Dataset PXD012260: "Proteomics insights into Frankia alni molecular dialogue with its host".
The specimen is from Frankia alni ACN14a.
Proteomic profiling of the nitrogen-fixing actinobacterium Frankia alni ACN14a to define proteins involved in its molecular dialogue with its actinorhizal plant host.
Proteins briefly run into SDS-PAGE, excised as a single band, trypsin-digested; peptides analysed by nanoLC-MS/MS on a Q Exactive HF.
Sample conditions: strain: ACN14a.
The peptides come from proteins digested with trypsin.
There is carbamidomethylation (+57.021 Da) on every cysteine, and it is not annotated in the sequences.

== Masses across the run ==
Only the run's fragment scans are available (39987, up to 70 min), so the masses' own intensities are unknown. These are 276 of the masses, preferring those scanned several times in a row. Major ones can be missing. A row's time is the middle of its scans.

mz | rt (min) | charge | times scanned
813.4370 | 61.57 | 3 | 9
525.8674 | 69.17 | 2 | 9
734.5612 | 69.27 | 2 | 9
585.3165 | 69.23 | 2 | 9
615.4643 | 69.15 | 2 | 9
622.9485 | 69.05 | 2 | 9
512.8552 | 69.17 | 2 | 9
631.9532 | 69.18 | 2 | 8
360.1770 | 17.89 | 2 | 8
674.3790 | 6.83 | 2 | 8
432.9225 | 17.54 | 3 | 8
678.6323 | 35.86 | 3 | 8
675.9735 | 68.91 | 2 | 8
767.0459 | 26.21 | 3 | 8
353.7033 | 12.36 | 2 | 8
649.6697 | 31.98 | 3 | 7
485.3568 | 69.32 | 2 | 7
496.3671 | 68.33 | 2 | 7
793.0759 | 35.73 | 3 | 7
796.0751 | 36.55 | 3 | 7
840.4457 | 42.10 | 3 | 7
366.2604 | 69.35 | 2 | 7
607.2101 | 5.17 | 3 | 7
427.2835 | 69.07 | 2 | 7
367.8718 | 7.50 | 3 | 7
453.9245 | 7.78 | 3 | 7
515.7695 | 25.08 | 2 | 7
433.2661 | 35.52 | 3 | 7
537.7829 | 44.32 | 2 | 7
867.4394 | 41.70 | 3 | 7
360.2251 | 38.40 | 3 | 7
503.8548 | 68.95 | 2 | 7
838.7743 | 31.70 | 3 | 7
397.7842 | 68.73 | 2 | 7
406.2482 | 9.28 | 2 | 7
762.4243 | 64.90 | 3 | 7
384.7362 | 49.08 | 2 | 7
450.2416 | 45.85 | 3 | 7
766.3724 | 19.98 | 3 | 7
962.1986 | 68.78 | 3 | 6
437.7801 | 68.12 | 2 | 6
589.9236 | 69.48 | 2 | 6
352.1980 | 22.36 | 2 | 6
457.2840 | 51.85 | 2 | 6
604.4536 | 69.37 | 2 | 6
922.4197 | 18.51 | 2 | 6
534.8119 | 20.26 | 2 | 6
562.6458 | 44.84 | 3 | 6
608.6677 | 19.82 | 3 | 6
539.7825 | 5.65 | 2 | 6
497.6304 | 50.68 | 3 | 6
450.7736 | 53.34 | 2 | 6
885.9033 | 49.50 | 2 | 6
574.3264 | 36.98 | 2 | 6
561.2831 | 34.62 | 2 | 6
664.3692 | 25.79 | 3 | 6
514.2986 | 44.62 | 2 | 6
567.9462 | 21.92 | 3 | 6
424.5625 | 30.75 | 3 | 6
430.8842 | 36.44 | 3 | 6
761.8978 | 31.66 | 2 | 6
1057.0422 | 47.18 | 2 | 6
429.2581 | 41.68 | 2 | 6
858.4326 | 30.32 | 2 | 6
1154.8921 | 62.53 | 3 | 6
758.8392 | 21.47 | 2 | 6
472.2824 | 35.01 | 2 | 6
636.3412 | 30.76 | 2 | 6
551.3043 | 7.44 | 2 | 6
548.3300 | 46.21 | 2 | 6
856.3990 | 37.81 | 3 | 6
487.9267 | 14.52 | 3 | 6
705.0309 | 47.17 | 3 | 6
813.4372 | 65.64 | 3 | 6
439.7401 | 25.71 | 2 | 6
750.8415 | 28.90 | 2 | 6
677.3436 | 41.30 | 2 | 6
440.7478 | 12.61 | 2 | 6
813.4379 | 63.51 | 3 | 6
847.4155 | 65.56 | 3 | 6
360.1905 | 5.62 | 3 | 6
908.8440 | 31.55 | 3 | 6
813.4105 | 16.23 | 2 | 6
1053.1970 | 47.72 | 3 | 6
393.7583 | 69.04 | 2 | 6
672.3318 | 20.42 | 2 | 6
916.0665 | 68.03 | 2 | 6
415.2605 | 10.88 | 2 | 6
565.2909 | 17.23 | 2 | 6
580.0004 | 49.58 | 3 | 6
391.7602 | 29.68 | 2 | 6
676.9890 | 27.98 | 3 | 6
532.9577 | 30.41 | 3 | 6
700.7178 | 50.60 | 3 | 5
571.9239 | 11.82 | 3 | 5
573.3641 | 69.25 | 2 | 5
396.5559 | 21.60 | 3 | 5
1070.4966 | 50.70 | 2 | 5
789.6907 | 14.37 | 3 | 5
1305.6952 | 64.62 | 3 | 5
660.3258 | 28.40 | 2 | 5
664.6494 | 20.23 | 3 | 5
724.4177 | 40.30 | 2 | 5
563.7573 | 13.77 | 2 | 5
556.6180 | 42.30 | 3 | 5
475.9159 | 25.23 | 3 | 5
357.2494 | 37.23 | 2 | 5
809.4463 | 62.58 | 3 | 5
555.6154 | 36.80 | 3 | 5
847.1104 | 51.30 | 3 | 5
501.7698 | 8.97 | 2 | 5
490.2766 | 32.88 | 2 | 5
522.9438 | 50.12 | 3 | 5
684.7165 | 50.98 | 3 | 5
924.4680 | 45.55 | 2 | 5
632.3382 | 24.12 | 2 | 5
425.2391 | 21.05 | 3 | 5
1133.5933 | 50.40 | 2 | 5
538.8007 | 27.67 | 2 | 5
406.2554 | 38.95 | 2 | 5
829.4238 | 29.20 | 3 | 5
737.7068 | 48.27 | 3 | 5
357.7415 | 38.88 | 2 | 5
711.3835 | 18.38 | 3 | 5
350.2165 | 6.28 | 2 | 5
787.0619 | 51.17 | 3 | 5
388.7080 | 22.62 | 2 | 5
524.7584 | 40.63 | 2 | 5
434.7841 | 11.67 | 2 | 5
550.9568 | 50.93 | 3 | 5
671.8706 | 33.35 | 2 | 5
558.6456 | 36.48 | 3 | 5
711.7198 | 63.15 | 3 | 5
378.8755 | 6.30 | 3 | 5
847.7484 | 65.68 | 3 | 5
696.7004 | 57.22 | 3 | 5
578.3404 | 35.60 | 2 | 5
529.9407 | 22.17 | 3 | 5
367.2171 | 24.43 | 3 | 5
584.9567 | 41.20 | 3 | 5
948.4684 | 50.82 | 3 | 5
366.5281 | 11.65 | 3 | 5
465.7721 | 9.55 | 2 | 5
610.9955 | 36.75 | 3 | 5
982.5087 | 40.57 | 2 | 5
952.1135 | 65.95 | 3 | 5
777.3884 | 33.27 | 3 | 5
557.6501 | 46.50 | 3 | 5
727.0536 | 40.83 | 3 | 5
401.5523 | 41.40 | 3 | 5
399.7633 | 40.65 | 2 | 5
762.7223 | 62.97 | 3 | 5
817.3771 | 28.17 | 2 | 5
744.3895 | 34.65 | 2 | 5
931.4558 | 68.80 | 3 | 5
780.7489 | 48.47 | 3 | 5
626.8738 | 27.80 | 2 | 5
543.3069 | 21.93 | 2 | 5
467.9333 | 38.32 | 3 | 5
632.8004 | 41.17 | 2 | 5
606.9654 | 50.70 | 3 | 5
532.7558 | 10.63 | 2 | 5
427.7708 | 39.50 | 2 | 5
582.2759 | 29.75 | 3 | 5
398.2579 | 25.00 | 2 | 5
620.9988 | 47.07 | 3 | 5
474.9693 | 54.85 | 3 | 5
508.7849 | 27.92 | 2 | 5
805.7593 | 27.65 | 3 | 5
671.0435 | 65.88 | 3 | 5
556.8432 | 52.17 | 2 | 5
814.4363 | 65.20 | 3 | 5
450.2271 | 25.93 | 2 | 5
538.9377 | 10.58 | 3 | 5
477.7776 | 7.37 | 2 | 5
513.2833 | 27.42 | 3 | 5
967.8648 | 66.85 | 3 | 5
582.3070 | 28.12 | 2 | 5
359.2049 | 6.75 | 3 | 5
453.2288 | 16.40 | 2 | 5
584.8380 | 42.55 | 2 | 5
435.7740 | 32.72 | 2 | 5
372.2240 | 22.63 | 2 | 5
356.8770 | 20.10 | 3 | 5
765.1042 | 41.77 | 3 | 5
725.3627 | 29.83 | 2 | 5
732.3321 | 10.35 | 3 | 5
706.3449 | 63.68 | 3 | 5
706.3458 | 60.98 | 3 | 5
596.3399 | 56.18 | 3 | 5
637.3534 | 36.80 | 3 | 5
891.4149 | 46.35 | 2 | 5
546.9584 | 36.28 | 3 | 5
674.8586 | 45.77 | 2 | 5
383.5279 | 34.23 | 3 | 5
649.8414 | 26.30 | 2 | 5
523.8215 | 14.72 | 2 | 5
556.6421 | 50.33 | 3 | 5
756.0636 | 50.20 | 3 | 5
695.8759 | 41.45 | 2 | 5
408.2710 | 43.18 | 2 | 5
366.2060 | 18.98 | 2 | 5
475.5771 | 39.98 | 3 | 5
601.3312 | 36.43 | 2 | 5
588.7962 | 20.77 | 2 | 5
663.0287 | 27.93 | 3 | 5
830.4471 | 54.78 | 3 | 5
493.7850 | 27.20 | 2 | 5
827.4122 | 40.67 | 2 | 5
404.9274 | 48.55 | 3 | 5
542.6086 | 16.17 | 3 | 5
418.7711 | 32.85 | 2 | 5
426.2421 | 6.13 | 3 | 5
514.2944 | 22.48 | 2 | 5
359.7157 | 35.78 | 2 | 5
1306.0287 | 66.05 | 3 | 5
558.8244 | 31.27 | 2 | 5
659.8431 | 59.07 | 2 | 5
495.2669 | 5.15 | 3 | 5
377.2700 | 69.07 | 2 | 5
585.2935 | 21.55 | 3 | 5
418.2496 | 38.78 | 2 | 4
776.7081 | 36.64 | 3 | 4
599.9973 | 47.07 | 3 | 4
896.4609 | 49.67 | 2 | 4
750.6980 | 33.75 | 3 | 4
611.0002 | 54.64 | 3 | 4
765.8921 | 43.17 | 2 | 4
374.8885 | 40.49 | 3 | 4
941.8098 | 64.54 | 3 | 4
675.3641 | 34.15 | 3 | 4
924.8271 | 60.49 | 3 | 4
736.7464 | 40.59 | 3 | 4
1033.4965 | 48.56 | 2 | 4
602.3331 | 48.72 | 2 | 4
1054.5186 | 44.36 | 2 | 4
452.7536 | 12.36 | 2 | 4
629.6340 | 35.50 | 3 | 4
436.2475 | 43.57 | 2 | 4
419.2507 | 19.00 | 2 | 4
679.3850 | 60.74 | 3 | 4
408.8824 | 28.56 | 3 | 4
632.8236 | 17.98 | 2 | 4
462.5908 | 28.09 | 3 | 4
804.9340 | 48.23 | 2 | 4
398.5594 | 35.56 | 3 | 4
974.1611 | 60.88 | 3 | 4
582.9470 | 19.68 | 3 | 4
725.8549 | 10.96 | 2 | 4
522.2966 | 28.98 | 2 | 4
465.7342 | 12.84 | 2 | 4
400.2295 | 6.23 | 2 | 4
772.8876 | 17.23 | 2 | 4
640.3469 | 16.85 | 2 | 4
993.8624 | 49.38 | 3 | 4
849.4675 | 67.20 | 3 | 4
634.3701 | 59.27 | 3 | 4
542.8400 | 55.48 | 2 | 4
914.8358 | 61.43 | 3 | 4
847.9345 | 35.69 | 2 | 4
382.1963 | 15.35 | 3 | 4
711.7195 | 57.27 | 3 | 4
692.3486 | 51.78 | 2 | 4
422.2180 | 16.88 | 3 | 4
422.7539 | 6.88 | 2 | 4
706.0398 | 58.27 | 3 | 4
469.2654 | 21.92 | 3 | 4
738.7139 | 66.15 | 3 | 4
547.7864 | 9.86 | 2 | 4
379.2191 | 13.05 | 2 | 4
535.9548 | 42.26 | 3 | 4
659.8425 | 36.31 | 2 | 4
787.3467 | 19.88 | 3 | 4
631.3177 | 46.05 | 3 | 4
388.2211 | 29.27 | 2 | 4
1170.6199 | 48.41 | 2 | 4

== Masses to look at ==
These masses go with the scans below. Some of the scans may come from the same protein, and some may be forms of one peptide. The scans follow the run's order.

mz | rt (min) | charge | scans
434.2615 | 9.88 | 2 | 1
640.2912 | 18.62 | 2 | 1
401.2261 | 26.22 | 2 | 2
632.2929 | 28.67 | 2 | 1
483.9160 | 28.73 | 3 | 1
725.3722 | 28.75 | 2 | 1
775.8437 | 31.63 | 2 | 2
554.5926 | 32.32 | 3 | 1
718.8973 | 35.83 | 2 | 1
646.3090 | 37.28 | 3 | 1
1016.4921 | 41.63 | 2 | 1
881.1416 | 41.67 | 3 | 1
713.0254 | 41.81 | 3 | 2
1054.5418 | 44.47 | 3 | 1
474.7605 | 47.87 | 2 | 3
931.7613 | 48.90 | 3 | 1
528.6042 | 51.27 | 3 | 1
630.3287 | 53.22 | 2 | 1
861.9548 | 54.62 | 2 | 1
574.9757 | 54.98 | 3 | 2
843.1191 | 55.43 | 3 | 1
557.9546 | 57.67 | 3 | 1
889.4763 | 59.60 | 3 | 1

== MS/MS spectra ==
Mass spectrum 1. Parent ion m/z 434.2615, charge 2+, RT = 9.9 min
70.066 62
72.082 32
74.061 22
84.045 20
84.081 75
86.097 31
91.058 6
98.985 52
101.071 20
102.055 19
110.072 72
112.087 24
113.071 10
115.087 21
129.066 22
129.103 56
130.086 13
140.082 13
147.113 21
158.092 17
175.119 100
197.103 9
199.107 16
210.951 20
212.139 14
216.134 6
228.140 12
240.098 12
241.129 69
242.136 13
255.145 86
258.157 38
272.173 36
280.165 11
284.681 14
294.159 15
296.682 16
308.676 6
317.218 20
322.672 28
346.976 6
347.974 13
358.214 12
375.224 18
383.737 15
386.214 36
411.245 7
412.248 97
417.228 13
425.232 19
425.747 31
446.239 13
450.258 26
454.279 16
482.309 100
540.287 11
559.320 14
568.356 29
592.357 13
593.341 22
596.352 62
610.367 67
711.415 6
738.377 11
Identified fragments: {"y(1) +R": 175.119, "y(2) +P": 272.173, "y(4) +PL": 482.309, "y(5) +Q": 610.367, "y(6)++ +R": 383.737, "b(2) +TR": 258.157, "b(3) +Q": 386.214, "b(4)++ +P": 242.136, "b(5) +L": 596.352, "y(1)-NH3": 158.092, "y(2)-NH3": 255.145, "y(5)-NH3": 593.341, "y(6)-NH3++": 375.224, "b(2)-NH3": 241.129, "a(1)": 74.061, "a(5)": 568.356, "precursor-NH3++": 425.747, "imm P": 70.066, "imm Q-NH3": 84.045, "imm L/I": 86.097, "imm Q": 101.071, "imm R-NH3": 112.087}
Putative IDs:
1. TRQPLPR (confidence 99%)
Protein: Isoleucine--tRNA ligase (ileS, Q0RNN0)

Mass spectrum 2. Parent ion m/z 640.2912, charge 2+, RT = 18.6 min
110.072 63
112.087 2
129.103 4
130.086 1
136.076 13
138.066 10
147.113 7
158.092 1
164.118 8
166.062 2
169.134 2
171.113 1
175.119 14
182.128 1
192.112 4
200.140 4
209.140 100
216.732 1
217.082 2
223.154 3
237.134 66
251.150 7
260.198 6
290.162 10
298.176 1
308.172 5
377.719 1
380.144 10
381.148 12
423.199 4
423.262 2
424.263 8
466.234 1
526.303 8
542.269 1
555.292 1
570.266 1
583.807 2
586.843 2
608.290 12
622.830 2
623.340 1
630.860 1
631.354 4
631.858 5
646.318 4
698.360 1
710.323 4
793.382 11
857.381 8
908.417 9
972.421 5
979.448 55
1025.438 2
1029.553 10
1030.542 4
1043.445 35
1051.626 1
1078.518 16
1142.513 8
Identified fragments: {"y(1) +R": 175.119, "y(7)": 857.381, "y(9) +AD": 1043.445, "y(10) +V": 1142.513, "b(2) +HV": 237.134, "b(3) +A": 308.172, "b(4) +D": 423.199, "b(5) +F": 570.266, "y(1)-NH3": 158.092, "y(6)-CH4SO": 646.318, "y(7)-CH4SO": 793.382, "y(8)-CH4SO": 908.417, "y(9)-CH4SO": 979.448, "y(9)-H2O": 1025.438, "y(10)-CH4SO": 1078.518, "b(3)-H2O": 290.162, "a(2)": 209.140, "a(5)": 542.269, "precursor-CH4SO++": 608.290, "int(VA)": 171.113, "imm H": 110.072, "imm R-NH3": 112.087}
Putative IDs:
1. HVADFSAM(ox)TER (confidence 99%)
Protein: Isoleucine--tRNA ligase (ileS, Q0RNN0)

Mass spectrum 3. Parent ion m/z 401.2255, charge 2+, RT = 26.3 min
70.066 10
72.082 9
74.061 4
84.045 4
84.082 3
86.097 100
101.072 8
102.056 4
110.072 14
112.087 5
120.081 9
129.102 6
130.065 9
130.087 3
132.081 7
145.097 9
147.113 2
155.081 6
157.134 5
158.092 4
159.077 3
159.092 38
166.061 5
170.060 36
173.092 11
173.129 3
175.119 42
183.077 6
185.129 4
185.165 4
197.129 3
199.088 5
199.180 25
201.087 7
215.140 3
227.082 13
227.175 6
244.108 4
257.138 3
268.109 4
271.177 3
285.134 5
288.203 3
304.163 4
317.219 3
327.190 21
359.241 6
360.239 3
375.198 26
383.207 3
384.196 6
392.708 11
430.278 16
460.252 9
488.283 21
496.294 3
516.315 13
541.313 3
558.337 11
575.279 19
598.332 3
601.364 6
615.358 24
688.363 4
Identified fragments: {"y(1) +R": 175.119, "y(2) +L": 288.203, "y(3) +A": 359.241, "y(4) +A": 430.278, "y(5) +Q": 558.337, "y(6) +G": 615.358, "b(2) +WG": 244.108, "y(1)-NH3": 158.092, "y(2)-NH3": 271.177, "y(5)-NH3": 541.313, "y(6)-NH3": 598.332, "precursor-NH3++": 392.708, "imm Q-NH3": 84.045, "imm L/I": 86.097, "imm Q": 101.072, "imm R-NH3": 112.087, "imm W": 159.092}
Putative IDs:
1. WGQAALR (confidence 90%)

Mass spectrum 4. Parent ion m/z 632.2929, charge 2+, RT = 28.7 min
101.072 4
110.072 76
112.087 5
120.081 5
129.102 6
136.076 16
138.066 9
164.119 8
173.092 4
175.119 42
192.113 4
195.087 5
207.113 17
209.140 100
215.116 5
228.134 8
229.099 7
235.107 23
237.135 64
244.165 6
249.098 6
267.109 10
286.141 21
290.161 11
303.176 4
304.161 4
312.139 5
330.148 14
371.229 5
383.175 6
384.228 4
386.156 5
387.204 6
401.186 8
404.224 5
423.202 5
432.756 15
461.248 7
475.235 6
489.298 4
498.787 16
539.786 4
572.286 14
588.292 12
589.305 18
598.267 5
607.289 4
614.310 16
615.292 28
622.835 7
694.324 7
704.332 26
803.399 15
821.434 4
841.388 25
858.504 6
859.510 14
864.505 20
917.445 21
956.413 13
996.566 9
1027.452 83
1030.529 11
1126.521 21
Relative to scan 2, this peptide measures about 16.00 Da lighter. Shared peaks include scan 2's b(2), b(4) and y(1). Shifted by that mass: that scan's y(7) to 841.388, y(9) to 1027.452, y(10) to 1126.521.
Identified fragments: {"y(1) +R": 175.119, "y(2) +E": 304.161, "y(5) +AMT": 607.289, "y(6) +S": 694.324, "y(7) +F": 841.388, "y(8) +D": 956.413, "y(9) +A": 1027.452, "y(10) +V": 1126.521, "b(2) +HV": 237.135, "b(4) +AD": 423.202, "y(3)-H2O": 387.204, "b(3)-H2O": 290.161, "a(2)": 209.140, "int(VAD)": 286.141, "imm H": 110.072, "imm R-NH3": 112.087, "imm F": 120.081}
Putative IDs:
1. HVADFSAMTER (confidence 99%)
Protein: Isoleucine--tRNA ligase (ileS, Q0RNN0)
Likely interfering peptide: YALNVDQGQTR, 2+, precursor 632.82. Ions: b(2) 235.107, y(3) 404.224, y(4) 461.248, y(5) 589.305, y(6) 704.332, y(7) 803.399, y(8) 917.445, y(9) 1030.529

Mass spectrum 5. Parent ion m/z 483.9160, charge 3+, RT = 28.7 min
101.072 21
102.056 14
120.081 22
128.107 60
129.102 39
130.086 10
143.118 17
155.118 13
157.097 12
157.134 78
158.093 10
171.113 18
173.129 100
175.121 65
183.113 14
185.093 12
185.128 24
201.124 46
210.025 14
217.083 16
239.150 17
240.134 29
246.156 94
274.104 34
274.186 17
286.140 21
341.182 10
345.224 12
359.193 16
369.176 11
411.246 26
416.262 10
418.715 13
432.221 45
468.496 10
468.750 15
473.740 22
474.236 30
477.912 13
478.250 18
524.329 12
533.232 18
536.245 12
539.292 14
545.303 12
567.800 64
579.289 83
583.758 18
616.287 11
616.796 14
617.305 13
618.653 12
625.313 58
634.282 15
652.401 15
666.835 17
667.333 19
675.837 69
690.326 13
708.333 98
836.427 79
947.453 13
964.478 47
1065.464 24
Identified fragments: {"y(1) +R": 175.121, "y(2) +A": 246.156, "y(4) +GE": 432.221, "y(5) +F": 579.289, "y(6) +E": 708.333, "y(7) +K": 836.427, "y(7)++": 418.715, "y(8) +Q": 964.478, "y(9)++ +L": 539.292, "y(10)++ +G": 567.800, "y(11)++ +D": 625.313, "y(12)++ +T": 675.837, "b(2) +VT": 201.124, "y(1)-NH3": 158.093, "y(6)-H2O": 690.326, "y(8)-NH3": 947.453, "y(8)-H2O++": 473.740, "y(8)-NH3++": 474.236, "y(11)-NH3++": 616.796, "y(12)-H2O++": 666.835, "b(2)-H2O": 183.113, "a(2)": 173.129, "precursor-H2O+++": 477.912, "int(GL-CO)": 143.118, "int(GL)": 171.113, "int(TD)": 217.083, "int(TDG)": 274.104, "int(DGL)": 286.140, "imm Q": 101.072, "imm E": 102.056, "imm F": 120.081, "precursor-H2O+++ iso1": 478.250, "y(12)-H2O++ iso1": 667.333}
Putative IDs:
1. VTDGLQKEFGEAR (confidence 99%)
Protein: Pyruvate dehydrogenase E1 component, beta subunit (FRAAL0070, Q0RUI7)

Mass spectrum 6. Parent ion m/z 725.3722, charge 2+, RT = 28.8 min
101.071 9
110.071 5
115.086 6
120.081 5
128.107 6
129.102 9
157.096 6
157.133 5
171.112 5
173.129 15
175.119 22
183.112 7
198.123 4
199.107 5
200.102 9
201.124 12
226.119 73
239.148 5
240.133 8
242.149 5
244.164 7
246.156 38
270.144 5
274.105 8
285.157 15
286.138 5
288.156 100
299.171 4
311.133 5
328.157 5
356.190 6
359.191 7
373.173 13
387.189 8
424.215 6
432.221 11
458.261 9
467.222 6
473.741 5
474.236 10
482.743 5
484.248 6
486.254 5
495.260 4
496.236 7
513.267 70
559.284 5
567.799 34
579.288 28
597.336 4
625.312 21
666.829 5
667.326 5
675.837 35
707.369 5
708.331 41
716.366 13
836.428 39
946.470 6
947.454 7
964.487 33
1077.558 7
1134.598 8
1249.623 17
The same neutral mass as scan 5, in a different charge state and at about the same time. Shared peaks include scan 5's y(4), y(5), y(6), y(7), y(8), y(10)++, y(11)++ and y(12)++.
Identified fragments: {"y(1) +R": 175.119, "y(2) +A": 246.156, "y(4) +GE": 432.221, "y(5) +F": 579.288, "y(6) +E": 708.331, "y(7) +K": 836.428, "y(8) +Q": 964.487, "y(8)++": 482.743, "y(9) +L": 1077.558, "y(10) +G": 1134.598, "y(10)++": 567.799, "y(11) +D": 1249.623, "y(11)++": 625.312, "y(12)++ +T": 675.837, "b(2) +VT": 201.124, "b(4) +DG": 373.173, "b(5) +L": 486.254, "y(8)-H2O": 946.470, "y(8)-NH3": 947.454, "y(8)-H2O++": 473.741, "y(8)-NH3++": 474.236, "y(10)-NH3++": 559.284, "y(12)-H2O++": 666.829, "y(12)-NH3++": 667.326, "b(2)-H2O": 183.112, "a(2)": 173.129, "a(3)": 288.156, "a(5)": 458.261, "precursor-H2O++": 716.366, "int(GL)": 171.112, "int(LQ)": 242.149, "int(TDG)": 274.105, "int(DGL)": 286.138, "int(GLQ)": 299.171, "int(TDGL)": 387.189, "imm Q": 101.071, "imm F": 120.081}
Putative IDs:
1. VTDGLQKEFGEAR (confidence 99%)
Protein: Pyruvate dehydrogenase E1 component, beta subunit (FRAAL0070, Q0RUI7)

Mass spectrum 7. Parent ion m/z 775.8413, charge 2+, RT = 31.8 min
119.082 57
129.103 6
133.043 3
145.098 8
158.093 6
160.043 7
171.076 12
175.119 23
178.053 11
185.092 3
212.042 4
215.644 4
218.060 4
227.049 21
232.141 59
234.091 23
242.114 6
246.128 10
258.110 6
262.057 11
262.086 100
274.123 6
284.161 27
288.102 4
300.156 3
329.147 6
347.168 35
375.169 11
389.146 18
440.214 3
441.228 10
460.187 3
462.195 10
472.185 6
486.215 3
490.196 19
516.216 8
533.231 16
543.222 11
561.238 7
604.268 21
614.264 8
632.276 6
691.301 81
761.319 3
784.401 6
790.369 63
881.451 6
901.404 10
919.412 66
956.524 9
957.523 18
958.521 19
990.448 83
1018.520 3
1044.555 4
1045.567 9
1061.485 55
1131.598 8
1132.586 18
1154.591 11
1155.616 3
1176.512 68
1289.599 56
Identified fragments: {"y(1) +R": 175.119, "y(2) +G": 232.141, "y(3) +D": 347.168, "y(4) +D": 462.195, "y(5) +A": 533.231, "y(6) +A": 604.268, "y(7) +S": 691.301, "y(8) +V": 790.369, "y(9) +E": 919.412, "y(10) +A": 990.448, "y(11) +A": 1061.485, "y(12) +D": 1176.512, "y(13) +L": 1289.599, "b(2) +TC": 262.086, "b(3) +L": 375.169, "b(4) +D": 490.196, "b(5) +A": 561.238, "b(6) +A": 632.276, "b(7) +E": 761.319, "y(1)-NH3": 158.093, "y(9)-H2O": 901.404, "b(4)-H2O": 472.185, "b(5)-H2O": 543.222, "b(6)-H2O": 614.264, "a(2)": 234.091, "int(CL-CO)": 246.128, "int(DAA)": 258.110, "int(CL)": 274.123, "int(LDA)": 300.156, "int(CLD)": 389.146, "int(CLDA)": 460.187, "imm C(cam)": 133.043}
Putative IDs:
1. TCLDAAEVSAADDGR (confidence 99%)
Protein: Pyruvate dehydrogenase E1 component, beta subunit (FRAAL0070, Q0RUI7)

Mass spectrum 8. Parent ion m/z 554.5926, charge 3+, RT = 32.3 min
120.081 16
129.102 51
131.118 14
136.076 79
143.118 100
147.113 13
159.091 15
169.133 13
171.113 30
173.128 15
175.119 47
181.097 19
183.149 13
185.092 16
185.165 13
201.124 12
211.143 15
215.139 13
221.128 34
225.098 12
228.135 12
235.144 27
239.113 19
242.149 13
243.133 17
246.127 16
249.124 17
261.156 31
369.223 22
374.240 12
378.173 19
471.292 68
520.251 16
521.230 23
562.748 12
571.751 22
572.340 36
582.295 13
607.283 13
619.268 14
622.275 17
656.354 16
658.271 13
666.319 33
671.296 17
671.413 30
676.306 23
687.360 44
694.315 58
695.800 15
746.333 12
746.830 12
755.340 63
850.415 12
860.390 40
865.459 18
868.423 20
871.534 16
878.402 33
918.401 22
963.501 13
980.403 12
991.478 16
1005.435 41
Identified fragments: {"y(1) +R": 175.119, "y(3) +CW": 521.230, "y(5) +PH": 755.340, "y(5)++": 378.173, "y(6) +Y": 918.401, "y(7) +S": 1005.435, "y(8)++ +H": 571.751, "y(9)++ +T": 622.275, "y(11)++ +TF": 746.333, "b(2) +GL": 171.113, "y(8)-H2O++": 562.748, "a(2)": 143.118, "imm F": 120.081, "imm Y": 136.076, "imm W": 159.091, "y(11)++ iso1": 746.830}
Putative IDs:
1. GLTFTHSYPHCWR (confidence 99%)
Protein: Isoleucine--tRNA ligase (ileS, Q0RNN0)
Likely interfering peptide: RYAESSPSIVTPLNK, 3+, precursor 554.63. Ions: y(1) 147.113, y(2) 261.156, y(3) 374.240, y(4) 471.292, b(4) 520.251, y(5) 572.340, b(5) 607.283, b(6) 694.315, b(8) 878.402, b(9) 991.478

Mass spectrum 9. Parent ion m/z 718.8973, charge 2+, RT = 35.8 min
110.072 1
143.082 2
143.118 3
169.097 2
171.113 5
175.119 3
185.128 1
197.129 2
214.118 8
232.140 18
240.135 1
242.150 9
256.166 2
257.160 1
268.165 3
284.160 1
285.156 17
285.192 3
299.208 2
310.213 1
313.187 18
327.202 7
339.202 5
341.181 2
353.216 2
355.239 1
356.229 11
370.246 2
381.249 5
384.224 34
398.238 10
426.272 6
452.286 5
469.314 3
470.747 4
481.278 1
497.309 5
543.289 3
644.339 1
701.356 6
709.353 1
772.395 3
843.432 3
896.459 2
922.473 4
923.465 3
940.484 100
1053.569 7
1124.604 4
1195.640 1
Identified fragments: {"y(1) +R": 175.119, "y(2) +G": 232.140, "y(5) +PVD": 543.289, "y(6) +T": 644.339, "y(7) +G": 701.356, "y(8) +A": 772.395, "y(9) +A": 843.432, "y(10) +P": 940.484, "y(10)++": 470.747, "y(11) +I": 1053.569, "y(12) +A": 1124.604, "y(13) +A": 1195.640, "b(2) +AV": 171.113, "b(3) +A": 242.150, "b(4) +A": 313.187, "b(5) +A": 384.224, "b(6) +I": 497.309, "y(10)-H2O": 922.473, "y(10)-NH3": 923.465, "a(2)": 143.118, "a(4)": 285.192, "a(5)": 356.229, "a(6)": 469.314, "int(AA)": 143.082, "int(PA)": 169.097, "int(AI)": 185.128, "int(PV)": 197.129, "int(AAA)": 214.118, "int(PAA)": 240.135, "int(AAI)": 256.166, "int(AAAI)": 327.202, "int(AAIP)": 353.216}
Putative IDs:
1. AVAAAIPAAGTPVDGR (confidence 99%)
Protein: Isoleucine--tRNA ligase (ileS, Q0RNN0)

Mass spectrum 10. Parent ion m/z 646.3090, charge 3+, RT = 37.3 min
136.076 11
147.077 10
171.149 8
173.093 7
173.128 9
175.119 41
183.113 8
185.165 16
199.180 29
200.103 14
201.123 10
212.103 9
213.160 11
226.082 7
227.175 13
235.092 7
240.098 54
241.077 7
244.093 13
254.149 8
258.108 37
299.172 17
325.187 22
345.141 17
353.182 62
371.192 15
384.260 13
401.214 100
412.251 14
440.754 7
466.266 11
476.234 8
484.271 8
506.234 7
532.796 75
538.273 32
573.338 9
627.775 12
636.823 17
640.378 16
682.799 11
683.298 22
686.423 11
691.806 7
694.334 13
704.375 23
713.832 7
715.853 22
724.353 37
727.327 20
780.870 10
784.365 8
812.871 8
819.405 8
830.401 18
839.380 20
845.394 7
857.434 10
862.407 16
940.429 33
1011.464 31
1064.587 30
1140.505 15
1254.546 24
Identified fragments: {"y(1) +R": 175.119, "y(3) +PE": 401.214, "y(4) +H": 538.273, "y(5) +W": 724.353, "y(6) +D": 839.380, "y(7) +T": 940.429, "y(8) +A": 1011.464, "y(8)++": 506.234, "y(9) +E": 1140.505, "y(10) +N": 1254.546, "y(10)++": 627.775, "y(11)++ +Q": 691.806, "y(12)++ +A": 727.327, "b(2) +EQ": 258.108, "b(3) +L": 371.192, "y(11)-H2O++": 682.799, "y(11)-NH3++": 683.298, "b(2)-H2O": 240.098, "b(3)-H2O": 353.182, "b(4)-H2O": 466.266, "int(AT)": 173.093, "int(LL-CO)": 199.180, "int(AQ)": 200.103, "int(NE-H2O)": 226.082, "int(LL)": 227.175, "int(NE)": 244.093}
Putative IDs:
1. EQLLAQNEATDWHPER (confidence 99%)
Protein: Isoleucine--tRNA ligase (ileS, Q0RNN0)

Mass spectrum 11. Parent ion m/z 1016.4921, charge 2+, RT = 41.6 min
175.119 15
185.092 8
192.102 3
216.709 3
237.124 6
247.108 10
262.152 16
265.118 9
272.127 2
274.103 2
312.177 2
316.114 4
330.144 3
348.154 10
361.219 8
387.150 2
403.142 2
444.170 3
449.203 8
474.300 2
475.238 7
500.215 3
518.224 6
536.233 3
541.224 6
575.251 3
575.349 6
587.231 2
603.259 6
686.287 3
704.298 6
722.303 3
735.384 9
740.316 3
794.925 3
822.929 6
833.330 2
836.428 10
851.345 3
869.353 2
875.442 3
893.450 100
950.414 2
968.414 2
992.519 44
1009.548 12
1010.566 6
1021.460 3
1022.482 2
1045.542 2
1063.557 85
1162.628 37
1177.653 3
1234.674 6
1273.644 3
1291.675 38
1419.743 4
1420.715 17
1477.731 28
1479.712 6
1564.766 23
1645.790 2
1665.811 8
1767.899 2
Identified fragments: nothing assigned
Putative IDs: none found

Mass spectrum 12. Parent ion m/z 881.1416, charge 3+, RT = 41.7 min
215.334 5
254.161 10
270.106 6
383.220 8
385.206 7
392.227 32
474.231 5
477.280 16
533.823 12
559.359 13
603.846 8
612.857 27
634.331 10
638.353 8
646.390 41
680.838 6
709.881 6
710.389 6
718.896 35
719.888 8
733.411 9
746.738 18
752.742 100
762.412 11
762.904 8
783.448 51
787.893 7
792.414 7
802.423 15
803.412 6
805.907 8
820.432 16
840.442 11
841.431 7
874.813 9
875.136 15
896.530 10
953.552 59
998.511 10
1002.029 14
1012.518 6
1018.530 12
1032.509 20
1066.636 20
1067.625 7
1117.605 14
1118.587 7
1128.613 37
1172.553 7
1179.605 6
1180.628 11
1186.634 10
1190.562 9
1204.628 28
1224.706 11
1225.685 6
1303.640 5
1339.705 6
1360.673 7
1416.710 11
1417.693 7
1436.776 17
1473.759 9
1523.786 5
Identified fragments: {"y(5)": 559.359, "y(6) +S": 646.390, "y(7) +H": 783.448, "y(7)++": 392.227, "y(8) +L": 896.530, "y(9) +G": 953.552, "y(9)++": 477.280, "y(10) +L": 1066.636, "y(10)++": 533.823, "y(12) +GT": 1224.706, "y(12)++": 612.857, "y(14) +PD": 1436.776, "y(14)++": 718.896, "y(15)++ +S": 762.412, "y(20)++": 1002.029, "y(22)++ +PR": 1128.613, "b(4)": 385.206, "b(10)": 1018.530, "b(11) +V": 1117.605, "b(12) +S": 1204.628, "b(14) +PD": 1416.710, "b(16)++ +GT": 787.893, "y(7)-H2O++": 383.220, "y(12)-H2O++": 603.846, "y(14)-NH3++": 710.389, "precursor-NH3+++": 875.136, "int(PR)": 254.161, "int(PDG)": 270.106, "int(PRPPGE)": 634.331}
Putative IDs:
1. AVVDPRPPGEVSPDGTLGLHSSVVVR with an M+1 precursor (confidence 99%)
Protein: Pyruvate dehydrogenase E1 component, beta subunit (FRAAL0070, Q0RUI7)

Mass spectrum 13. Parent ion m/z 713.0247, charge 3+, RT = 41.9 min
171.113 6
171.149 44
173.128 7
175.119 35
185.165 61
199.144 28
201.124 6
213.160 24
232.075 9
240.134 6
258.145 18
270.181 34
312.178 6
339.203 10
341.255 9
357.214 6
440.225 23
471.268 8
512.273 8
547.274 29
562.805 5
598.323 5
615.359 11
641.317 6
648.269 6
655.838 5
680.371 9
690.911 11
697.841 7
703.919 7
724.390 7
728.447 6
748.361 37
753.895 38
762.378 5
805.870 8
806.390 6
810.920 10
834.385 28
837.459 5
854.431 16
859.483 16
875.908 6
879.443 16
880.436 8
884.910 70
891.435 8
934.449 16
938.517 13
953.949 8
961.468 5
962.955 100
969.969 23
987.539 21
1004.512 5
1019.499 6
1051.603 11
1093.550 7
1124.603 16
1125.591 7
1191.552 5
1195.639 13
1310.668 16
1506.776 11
Identified fragments: {"y(1) +R": 175.119, "y(5)": 615.359, "y(6) +I": 728.447, "y(7) +M": 859.483, "y(8) +Q": 987.539, "y(9) +H": 1124.603, "y(9)++": 562.805, "y(10) +A": 1195.639, "y(10)++": 598.323, "y(11) +D": 1310.668, "y(11)++": 655.838, "y(13) +PV": 1506.776, "y(13)++": 753.895, "y(14)++ +N": 810.920, "y(15)++ +S": 854.431, "y(16)++ +C": 934.449, "y(17)++ +A": 969.969, "y(18)++ +V": 1019.499, "b(2) +VV": 199.144, "b(3) +A": 270.181, "a(2)": 171.149}
Putative IDs:
1. VVACSNPVDAHQMIQQAIR (confidence 99%)
Protein: Pyruvate dehydrogenase E1 component, beta subunit (FRAAL0070, Q0RUI7)

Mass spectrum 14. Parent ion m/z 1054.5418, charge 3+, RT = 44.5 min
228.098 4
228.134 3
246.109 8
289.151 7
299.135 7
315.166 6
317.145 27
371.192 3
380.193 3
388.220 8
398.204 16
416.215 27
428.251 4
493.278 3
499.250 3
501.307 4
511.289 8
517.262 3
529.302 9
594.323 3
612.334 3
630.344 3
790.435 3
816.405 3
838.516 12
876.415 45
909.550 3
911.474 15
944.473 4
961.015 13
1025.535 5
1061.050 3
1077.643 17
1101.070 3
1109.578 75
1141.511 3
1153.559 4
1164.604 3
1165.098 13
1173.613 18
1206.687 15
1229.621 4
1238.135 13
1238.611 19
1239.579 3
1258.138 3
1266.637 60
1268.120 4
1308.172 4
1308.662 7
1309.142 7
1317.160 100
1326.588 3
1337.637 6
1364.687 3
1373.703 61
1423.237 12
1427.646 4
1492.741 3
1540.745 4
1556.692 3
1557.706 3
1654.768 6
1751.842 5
Identified fragments: {"y(8)": 838.516, "y(9) +A": 909.550, "y(11) +PA": 1077.643, "y(12) +E": 1206.687, "y(18)++": 911.474, "y(19)++ +V": 961.015, "y(20)++ +E": 1025.535, "y(21)++ +A": 1061.050, "y(22)++ +P": 1109.578, "y(23)++ +Q": 1173.613, "y(24)++ +E": 1238.135, "y(25)++ +G": 1266.637, "y(26)++ +T": 1317.160, "y(27)++ +I": 1373.703, "y(28)++ +V": 1423.237, "b(3) +TSG": 246.109, "b(4) +A": 317.145, "b(5) +V": 416.215, "b(6) +I": 529.302, "b(7) +T": 630.344, "b(9) +GE": 816.405, "b(10) +Q": 944.473, "y(22)-NH3++": 1101.070, "y(23)-H2O++": 1164.604, "y(23)-NH3++": 1165.098, "y(24)-NH3++": 1229.621, "y(25)-NH3++": 1258.138, "y(26)-H2O++": 1308.172, "y(26)-NH3++": 1308.662, "y(27)-H2O++": 1364.687, "b(3)-H2O": 228.098, "b(4)-H2O": 299.135, "b(5)-H2O": 398.204, "b(6)-H2O": 511.289, "b(7)-H2O": 612.334, "b(24)-H2O++": 1153.559, "a(4)": 289.151, "a(5)": 388.220, "a(6)": 501.307, "int(GAV)": 228.134, "int(SGAV)": 315.166}
Putative IDs:
1. TSGAVITGEQPAEVGGERTDEPAAPAPITLAR (confidence 99%)
Protein: Pyruvate dehydrogenase E1 component, beta subunit (FRAAL0070, Q0RUI7)

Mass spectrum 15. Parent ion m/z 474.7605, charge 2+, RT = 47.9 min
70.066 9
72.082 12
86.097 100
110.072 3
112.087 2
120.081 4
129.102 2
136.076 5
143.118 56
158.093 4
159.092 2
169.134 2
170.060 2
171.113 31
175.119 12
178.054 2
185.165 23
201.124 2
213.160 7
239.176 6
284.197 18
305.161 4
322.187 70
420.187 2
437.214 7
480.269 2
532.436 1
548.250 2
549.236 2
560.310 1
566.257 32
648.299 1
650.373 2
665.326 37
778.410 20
Identified fragments: {"y(1) +R": 175.119, "y(2) +F": 322.187, "y(3) +D": 437.214, "y(4) +E": 566.257, "y(5) +V": 665.326, "y(6) +L": 778.410, "b(2) +GL": 171.113, "b(3) +L": 284.197, "y(1)-NH3": 158.093, "y(2)-NH3": 305.161, "y(3)-NH3": 420.187, "y(4)-H2O": 548.250, "y(4)-NH3": 549.236, "y(5)-NH3": 648.299, "a(2)": 143.118, "int(LV-CO)": 185.165, "int(LV)": 213.160, "imm V": 72.082, "imm L/I": 86.097, "imm R-NH3": 112.087, "imm F": 120.081}
Putative IDs:
1. GLLVEDFR (confidence 99%)
Protein: Isoleucine--tRNA ligase (ileS, Q0RNN0)

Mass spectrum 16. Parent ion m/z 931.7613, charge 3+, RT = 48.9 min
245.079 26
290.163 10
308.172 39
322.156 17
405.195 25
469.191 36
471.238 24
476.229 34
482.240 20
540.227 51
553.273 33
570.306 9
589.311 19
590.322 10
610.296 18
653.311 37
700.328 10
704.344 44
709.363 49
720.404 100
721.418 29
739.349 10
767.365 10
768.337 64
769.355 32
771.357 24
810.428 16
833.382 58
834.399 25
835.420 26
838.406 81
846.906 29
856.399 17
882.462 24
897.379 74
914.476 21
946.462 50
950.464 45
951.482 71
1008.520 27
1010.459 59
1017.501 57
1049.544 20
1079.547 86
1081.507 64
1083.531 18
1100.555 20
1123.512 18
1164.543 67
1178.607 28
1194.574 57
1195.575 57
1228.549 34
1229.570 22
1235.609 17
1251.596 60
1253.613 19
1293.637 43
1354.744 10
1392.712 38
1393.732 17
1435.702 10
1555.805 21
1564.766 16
Identified fragments: {"y(6)": 720.404, "y(7) +D": 835.420, "y(8) +D": 950.464, "y(9) +V": 1049.544, "y(10) +D": 1164.543, "y(11) +A": 1235.609, "b(2) +DE": 245.079, "b(10)": 1123.512}
Putative IDs:
1. DETPLSDHEVSQGYADVDDPSVYVR (confidence 90%)
Protein: Isoleucine--tRNA ligase (ileS, Q0RNN0)

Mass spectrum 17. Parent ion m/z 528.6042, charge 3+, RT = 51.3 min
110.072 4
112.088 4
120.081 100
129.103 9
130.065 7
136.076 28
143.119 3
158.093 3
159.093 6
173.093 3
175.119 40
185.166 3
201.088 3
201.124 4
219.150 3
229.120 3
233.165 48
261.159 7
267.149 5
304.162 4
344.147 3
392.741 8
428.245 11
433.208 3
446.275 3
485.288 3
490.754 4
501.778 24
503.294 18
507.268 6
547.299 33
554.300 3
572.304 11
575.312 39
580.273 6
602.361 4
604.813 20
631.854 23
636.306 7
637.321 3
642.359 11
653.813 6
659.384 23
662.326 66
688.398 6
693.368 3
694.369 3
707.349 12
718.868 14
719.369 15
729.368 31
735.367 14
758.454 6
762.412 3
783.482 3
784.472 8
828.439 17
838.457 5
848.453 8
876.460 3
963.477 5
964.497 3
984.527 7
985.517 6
Identified fragments: {"y(1) +R": 175.119, "y(7)++": 490.754, "y(8)++ +L": 547.299, "y(9)++ +D": 604.813, "y(10)++ +D": 662.326, "y(11)++ +I": 718.868, "b(2) +FI": 261.159, "y(1)-NH3": 158.093, "y(5)-NH3": 762.412, "y(7)-NH3": 963.477, "y(10)-NH3++": 653.813, "a(2)": 233.165, "int(LS)": 201.124, "int(ID)": 229.120, "int(IDD)": 344.147, "imm R-NH3": 112.088, "imm F": 120.081, "imm Y": 136.076, "imm W": 159.093, "y(11)++ iso1": 719.369}
Putative IDs:
1. FIDDLSNWYVRR (confidence 99%)
Protein: Isoleucine--tRNA ligase (ileS, Q0RNN0)
Likely interfering peptide: RLSWADVVGVGTAVR, 3+, precursor 529.30. Ions: y(4) 446.275, y(5) 503.294, y(6) 602.361, y(7) 659.384, b(6) 729.368, y(8) 758.454, b(7) 828.439, b(9) 984.527

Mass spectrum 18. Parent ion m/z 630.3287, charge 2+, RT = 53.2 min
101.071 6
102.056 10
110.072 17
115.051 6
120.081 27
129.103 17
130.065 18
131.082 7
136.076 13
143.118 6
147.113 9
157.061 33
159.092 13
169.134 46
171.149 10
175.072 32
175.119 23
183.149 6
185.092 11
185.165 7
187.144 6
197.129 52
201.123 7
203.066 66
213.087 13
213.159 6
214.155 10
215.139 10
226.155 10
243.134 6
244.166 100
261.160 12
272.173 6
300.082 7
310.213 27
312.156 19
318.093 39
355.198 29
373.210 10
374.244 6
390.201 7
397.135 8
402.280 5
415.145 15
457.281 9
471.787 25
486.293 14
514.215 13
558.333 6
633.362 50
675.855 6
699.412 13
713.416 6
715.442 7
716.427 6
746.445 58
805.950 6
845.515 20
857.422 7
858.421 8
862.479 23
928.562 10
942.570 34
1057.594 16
Identified fragments: {"y(1) +K": 147.113, "y(2) +P": 244.166, "y(3) +E": 373.210, "y(4) +L": 486.293, "y(5) +F": 633.362, "y(6) +I": 746.445, "y(7) +V": 845.515, "y(8) +P": 942.570, "y(8)++": 471.787, "y(9) +D": 1057.594, "b(2) +SD": 203.066, "b(3) +D": 318.093, "b(4) +P": 415.145, "b(5) +V": 514.215, "y(1)-H2O": 129.103, "y(2)-H2O": 226.155, "y(3)-H2O": 355.198, "b(3)-H2O": 300.082, "b(4)-H2O": 397.135, "a(2)": 175.072, "int(PV-CO)": 169.134, "int(DP-CO)": 185.092, "int(VI-CO)": 185.165, "int(PV)": 197.129, "int(DP)": 213.087, "int(VI)": 213.159, "int(LE-CO)": 215.139, "int(LE)": 243.134, "int(IF)": 261.160, "int(PVI)": 310.213, "int(DPV)": 312.156, "int(IFL)": 374.244, "int(FLE)": 390.201, "int(PVIF)": 457.281, "int(PVIFLE)": 699.412, "imm E": 102.056, "imm F": 120.081}
Putative IDs:
1. SDDPVIFLEPK (confidence 99%)
Protein: Pyruvate dehydrogenase E1 component, beta subunit (FRAAL0070, Q0RUI7)

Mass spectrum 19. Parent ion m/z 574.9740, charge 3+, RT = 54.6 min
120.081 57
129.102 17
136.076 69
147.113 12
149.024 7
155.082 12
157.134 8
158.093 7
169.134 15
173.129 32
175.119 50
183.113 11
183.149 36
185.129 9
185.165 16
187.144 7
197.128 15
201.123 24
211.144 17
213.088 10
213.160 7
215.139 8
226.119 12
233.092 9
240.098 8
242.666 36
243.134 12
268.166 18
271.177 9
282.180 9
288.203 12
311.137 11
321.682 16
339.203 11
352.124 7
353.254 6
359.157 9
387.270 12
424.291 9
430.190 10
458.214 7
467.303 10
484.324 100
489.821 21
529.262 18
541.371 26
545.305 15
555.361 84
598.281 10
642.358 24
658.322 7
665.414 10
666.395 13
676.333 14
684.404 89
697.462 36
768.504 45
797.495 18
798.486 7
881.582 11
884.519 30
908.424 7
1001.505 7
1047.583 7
Identified fragments: {"y(1) +R": 175.119, "y(2) +L": 288.203, "y(3) +V": 387.270, "y(4) +P": 484.324, "y(4)++": 242.666, "y(5) +A": 555.361, "y(6) +E": 684.404, "y(7) +L": 797.495, "y(8) +S": 884.519, "y(9) +Y": 1047.583, "b(2) +VT": 201.123, "b(5) +EQA": 529.262, "b(6) +F": 676.333, "y(1)-NH3": 158.093, "y(2)-NH3": 271.177, "y(6)-H2O": 666.395, "b(2)-H2O": 183.113, "b(6)-H2O": 658.322, "a(2)": 173.129, "int(PV-CO)": 169.134, "int(VL-CO)": 185.165, "int(PV)": 197.128, "int(VL)": 213.160, "int(LE-CO)": 215.139, "int(LE)": 243.134, "int(APV)": 268.166, "int(FY)": 311.137, "int(TEQ)": 359.157, "int(TEQA)": 430.190, "imm F": 120.081, "imm Y": 136.076}
Putative IDs:
1. VTEQAFYSLEAPVLR (confidence 99%)
Protein: Pyruvate dehydrogenase E1 component, beta subunit (FRAAL0070, Q0RUI7)

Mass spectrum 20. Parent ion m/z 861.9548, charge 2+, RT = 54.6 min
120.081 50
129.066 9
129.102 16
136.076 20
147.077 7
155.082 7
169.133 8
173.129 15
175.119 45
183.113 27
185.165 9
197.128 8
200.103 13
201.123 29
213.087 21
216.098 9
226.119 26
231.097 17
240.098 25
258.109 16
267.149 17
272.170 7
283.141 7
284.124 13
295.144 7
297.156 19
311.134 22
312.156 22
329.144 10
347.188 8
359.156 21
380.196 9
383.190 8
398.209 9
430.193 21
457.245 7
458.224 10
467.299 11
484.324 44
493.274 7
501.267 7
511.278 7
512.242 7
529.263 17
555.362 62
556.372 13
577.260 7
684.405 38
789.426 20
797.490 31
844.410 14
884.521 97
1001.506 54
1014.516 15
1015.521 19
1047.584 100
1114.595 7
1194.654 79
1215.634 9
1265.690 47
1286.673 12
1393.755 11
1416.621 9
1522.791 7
Same neutral mass as scan 19, at another charge and at about the same time. Recurring here: that scan's b(5), y(1), y(4), y(5), y(6), y(7), y(8) and y(9).
Identified fragments: {"y(1) +R": 175.119, "y(4) +PVL": 484.324, "y(5) +A": 555.362, "y(6) +E": 684.405, "y(7) +L": 797.490, "y(8) +S": 884.521, "y(9) +Y": 1047.584, "y(10) +F": 1194.654, "y(11) +A": 1265.690, "y(12) +Q": 1393.755, "y(13) +E": 1522.791, "b(2) +VT": 201.123, "b(4) +EQ": 458.224, "b(5) +A": 529.263, "y(4)-NH3": 467.299, "b(2)-H2O": 183.113, "b(3)-H2O": 312.156, "a(2)": 173.129, "a(5)": 501.267, "int(PV-CO)": 169.133, "int(PV)": 197.128, "int(QA)": 200.103, "int(TE-H2O)": 213.087, "int(TE)": 231.097, "int(EQ-H2O)": 240.098, "int(EQ)": 258.109, "int(EQA-H2O)": 311.134, "int(EQA)": 329.144, "int(TEQ)": 359.156, "int(TEQA)": 430.193, "imm F": 120.081, "imm Y": 136.076}
Putative IDs:
1. VTEQAFYSLEAPVLR (confidence 99%)
Protein: Pyruvate dehydrogenase E1 component, beta subunit (FRAAL0070, Q0RUI7)

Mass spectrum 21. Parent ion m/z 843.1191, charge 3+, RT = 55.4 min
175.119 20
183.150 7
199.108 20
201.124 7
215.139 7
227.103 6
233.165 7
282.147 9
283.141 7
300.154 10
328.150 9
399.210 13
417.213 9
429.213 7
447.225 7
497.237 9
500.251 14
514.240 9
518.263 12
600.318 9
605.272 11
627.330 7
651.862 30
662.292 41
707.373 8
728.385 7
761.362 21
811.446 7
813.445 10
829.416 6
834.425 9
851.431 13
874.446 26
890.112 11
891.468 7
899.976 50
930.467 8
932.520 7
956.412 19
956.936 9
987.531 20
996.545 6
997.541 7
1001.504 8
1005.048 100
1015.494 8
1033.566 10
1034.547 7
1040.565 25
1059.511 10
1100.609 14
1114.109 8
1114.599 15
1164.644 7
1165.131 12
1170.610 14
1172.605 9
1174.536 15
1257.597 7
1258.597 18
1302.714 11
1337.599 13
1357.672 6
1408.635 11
Identified fragments: {"y(1) +R": 175.119, "y(11)": 1302.714, "y(11)++": 651.862, "y(16)++": 899.976, "y(18)++ +PL": 1005.048, "y(19)++ +A": 1040.565, "y(20)++ +F": 1114.109, "b(2) +TP": 199.108, "b(3) +T": 300.154, "b(4) +F": 447.225, "b(5) +A": 518.263, "y(10)-NH3": 1172.605, "y(16)-NH3++": 891.468, "y(18)-NH3++": 996.545, "b(3)-H2O": 282.147, "b(4)-H2O": 429.213, "b(5)-H2O": 500.251, "int(TL)": 215.139, "int(PGQ)": 283.141, "int(PTFA)": 417.213, "int(PGQVD)": 497.237}
Putative IDs:
1. TPTFAPLPGQVDLPAFERETLAR with an M+1 precursor (confidence 90%)
Protein: Isoleucine--tRNA ligase (ileS, Q0RNN0)

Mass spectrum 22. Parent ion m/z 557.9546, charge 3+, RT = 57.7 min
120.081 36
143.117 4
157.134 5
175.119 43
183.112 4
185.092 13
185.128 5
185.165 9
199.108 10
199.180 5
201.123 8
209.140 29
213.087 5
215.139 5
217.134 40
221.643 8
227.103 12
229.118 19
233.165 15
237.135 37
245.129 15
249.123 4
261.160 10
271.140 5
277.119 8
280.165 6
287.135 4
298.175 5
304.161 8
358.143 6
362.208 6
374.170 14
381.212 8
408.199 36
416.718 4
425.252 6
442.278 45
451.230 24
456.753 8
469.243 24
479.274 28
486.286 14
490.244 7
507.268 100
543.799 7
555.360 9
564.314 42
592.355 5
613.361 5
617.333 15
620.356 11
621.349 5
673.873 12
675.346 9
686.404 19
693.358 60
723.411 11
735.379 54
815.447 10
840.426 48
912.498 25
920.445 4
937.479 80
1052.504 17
Identified fragments: {"y(1) +R": 175.119, "y(2) +E": 304.161, "y(3) +F": 451.230, "y(4) +L": 564.314, "y(5) +E": 693.358, "y(6) +F": 840.426, "y(7) +P": 937.479, "y(7)++": 469.243, "y(8) +D": 1052.504, "b(2) +HV": 237.135, "b(4) +GN": 408.199, "b(5) +V": 507.268, "b(6) +L": 620.356, "b(7) +D": 735.379, "b(8)++ +P": 416.718, "y(2)-NH3": 287.135, "y(5)-H2O": 675.346, "y(7)-NH3": 920.445, "a(2)": 209.140, "a(5)": 479.274, "a(6)": 592.355, "int(DP-CO)": 185.092, "int(LD-CO)": 201.123, "int(DP)": 213.087, "int(PF-CO)": 217.134, "int(LD)": 229.118, "int(PF)": 245.129, "int(FE-CO)": 249.123, "int(VGN)": 271.140, "int(FE)": 277.119, "int(PFE)": 374.170, "imm F": 120.081}
Putative IDs:
1. HVGNVLDPFELFER (confidence 99%)
Protein: Isoleucine--tRNA ligase (ileS, Q0RNN0)
Likely interfering peptide: FLTPSITPEMLPGLR, 3+, precursor 557.98. Ions: b(2) 261.160, b(3) 362.208, y(4) 442.278, y(5) 555.360, y(6) 686.404, y(7) 815.447, y(8) 912.498

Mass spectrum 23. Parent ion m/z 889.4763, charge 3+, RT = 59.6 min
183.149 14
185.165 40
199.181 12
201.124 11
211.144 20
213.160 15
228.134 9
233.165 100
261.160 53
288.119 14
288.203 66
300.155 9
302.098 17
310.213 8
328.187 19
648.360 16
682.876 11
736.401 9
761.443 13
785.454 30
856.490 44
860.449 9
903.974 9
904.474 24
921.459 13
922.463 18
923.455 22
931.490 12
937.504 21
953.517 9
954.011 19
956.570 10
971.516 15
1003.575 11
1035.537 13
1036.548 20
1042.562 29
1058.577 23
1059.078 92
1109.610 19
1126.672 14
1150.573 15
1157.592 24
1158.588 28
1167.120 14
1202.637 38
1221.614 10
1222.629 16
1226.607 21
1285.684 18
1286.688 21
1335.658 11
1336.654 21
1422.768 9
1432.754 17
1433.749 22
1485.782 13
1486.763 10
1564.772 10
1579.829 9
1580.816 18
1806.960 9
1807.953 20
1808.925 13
Identified fragments: {"y(2) +LR": 288.203, "y(7)": 785.454, "y(8) +A": 856.490, "y(10) +AD": 1042.562, "y(11) +D": 1157.592, "y(12) +K": 1285.684, "y(13) +F": 1432.754, "y(14) +F": 1579.829, "y(17) +GGL": 1806.960, "y(17)++": 903.974, "y(18)++ +V": 953.517, "y(20)++ +PL": 1058.577, "b(2) +FL": 261.160, "b(10)": 971.516, "b(17)": 1807.953, "b(17)++": 904.474, "b(18)-NH3++": 931.490, "b(20)-NH3++": 1036.548, "a(2)": 233.165, "int(PL-CO)": 183.149, "int(LV-CO)": 185.165, "int(PL)": 211.144, "int(LV)": 213.160, "int(GGL)": 228.134, "int(ADT)": 288.119, "int(LAD)": 300.155, "int(DAD)": 302.098, "int(PLV)": 310.213, "y(18)++ iso1": 954.011, "y(20)++ iso1": 1059.078, "y(11) iso1": 1158.588, "y(12) iso1": 1286.688, "y(13) iso1": 1433.749}
Putative IDs:
1. FLADTPLVGGLFFKDADAPLTADLR with an M+3 precursor (confidence 99%)
Protein: Isoleucine--tRNA ligase (ileS, Q0RNN0)

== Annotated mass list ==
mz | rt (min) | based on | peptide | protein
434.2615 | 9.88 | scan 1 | TRQPLPR | ileS
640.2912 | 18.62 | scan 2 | HVADFSAM(ox)TER | ileS
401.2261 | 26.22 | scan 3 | WGQAALR | -
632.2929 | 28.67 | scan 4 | HVADFSAMTER | ileS
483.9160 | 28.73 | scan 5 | VTDGLQKEFGEAR | Pyruvate dehydrogenase E1 component, beta subunit (Q0RUI7)
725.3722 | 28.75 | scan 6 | VTDGLQKEFGEAR | Pyruvate dehydrogenase E1 component, beta subunit (Q0RUI7)
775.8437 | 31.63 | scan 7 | TCLDAAEVSAADDGR | Pyruvate dehydrogenase E1 component, beta subunit (Q0RUI7)
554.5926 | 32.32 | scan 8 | GLTFTHSYPHCWR | ileS
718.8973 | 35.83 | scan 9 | AVAAAIPAAGTPVDGR | ileS
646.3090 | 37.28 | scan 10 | EQLLAQNEATDWHPER | ileS
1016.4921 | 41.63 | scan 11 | not assigned | -
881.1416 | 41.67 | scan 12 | AVVDPRPPGEVSPDGTLGLHSSVVVR with an M+1 precursor | Pyruvate dehydrogenase E1 component, beta subunit (Q0RUI7)
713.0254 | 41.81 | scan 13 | VVACSNPVDAHQMIQQAIR | Pyruvate dehydrogenase E1 component, beta subunit (Q0RUI7)
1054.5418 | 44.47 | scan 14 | TSGAVITGEQPAEVGGERTDEPAAPAPITLAR | Pyruvate dehydrogenase E1 component, beta subunit (Q0RUI7)
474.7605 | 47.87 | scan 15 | GLLVEDFR | ileS
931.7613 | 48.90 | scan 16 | DETPLSDHEVSQGYADVDDPSVYVR | ileS
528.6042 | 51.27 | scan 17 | FIDDLSNWYVRR | ileS
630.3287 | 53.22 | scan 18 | SDDPVIFLEPK | Pyruvate dehydrogenase E1 component, beta subunit (Q0RUI7)
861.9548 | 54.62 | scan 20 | VTEQAFYSLEAPVLR | Pyruvate dehydrogenase E1 component, beta subunit (Q0RUI7)
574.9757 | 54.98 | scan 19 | VTEQAFYSLEAPVLR | Pyruvate dehydrogenase E1 component, beta subunit (Q0RUI7)
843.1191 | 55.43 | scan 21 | TPTFAPLPGQVDLPAFERETLAR with an M+1 precursor | ileS
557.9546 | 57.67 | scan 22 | HVGNVLDPFELFER | ileS
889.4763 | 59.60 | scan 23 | FLADTPLVGGLFFKDADAPLTADLR with an M+3 precursor | ileS

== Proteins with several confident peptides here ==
- Scans 1, 2, 4, 8, 9, 10, 15, 16, 17, 21, 22 and 23: 11 peptides of Isoleucine--tRNA ligase (ileS, Q0RNN0). These scans cover residues 28-50, 156-166, 199-206, 214-238, 389-413, 421-433, 455-470, 638-651, 756-767, 863-869 and 926-941 of its 1078 residues.
- Scans 5, 6, 7, 12, 13, 14, 18, 19 and 20: 7 peptides of Pyruvate dehydrogenase E1 component, beta subunit (FRAAL0070, Q0RUI7). These scans cover residues 2-33, 65-77, 170-199, 206-231, 247-261 and 309-323 of its 357 residues.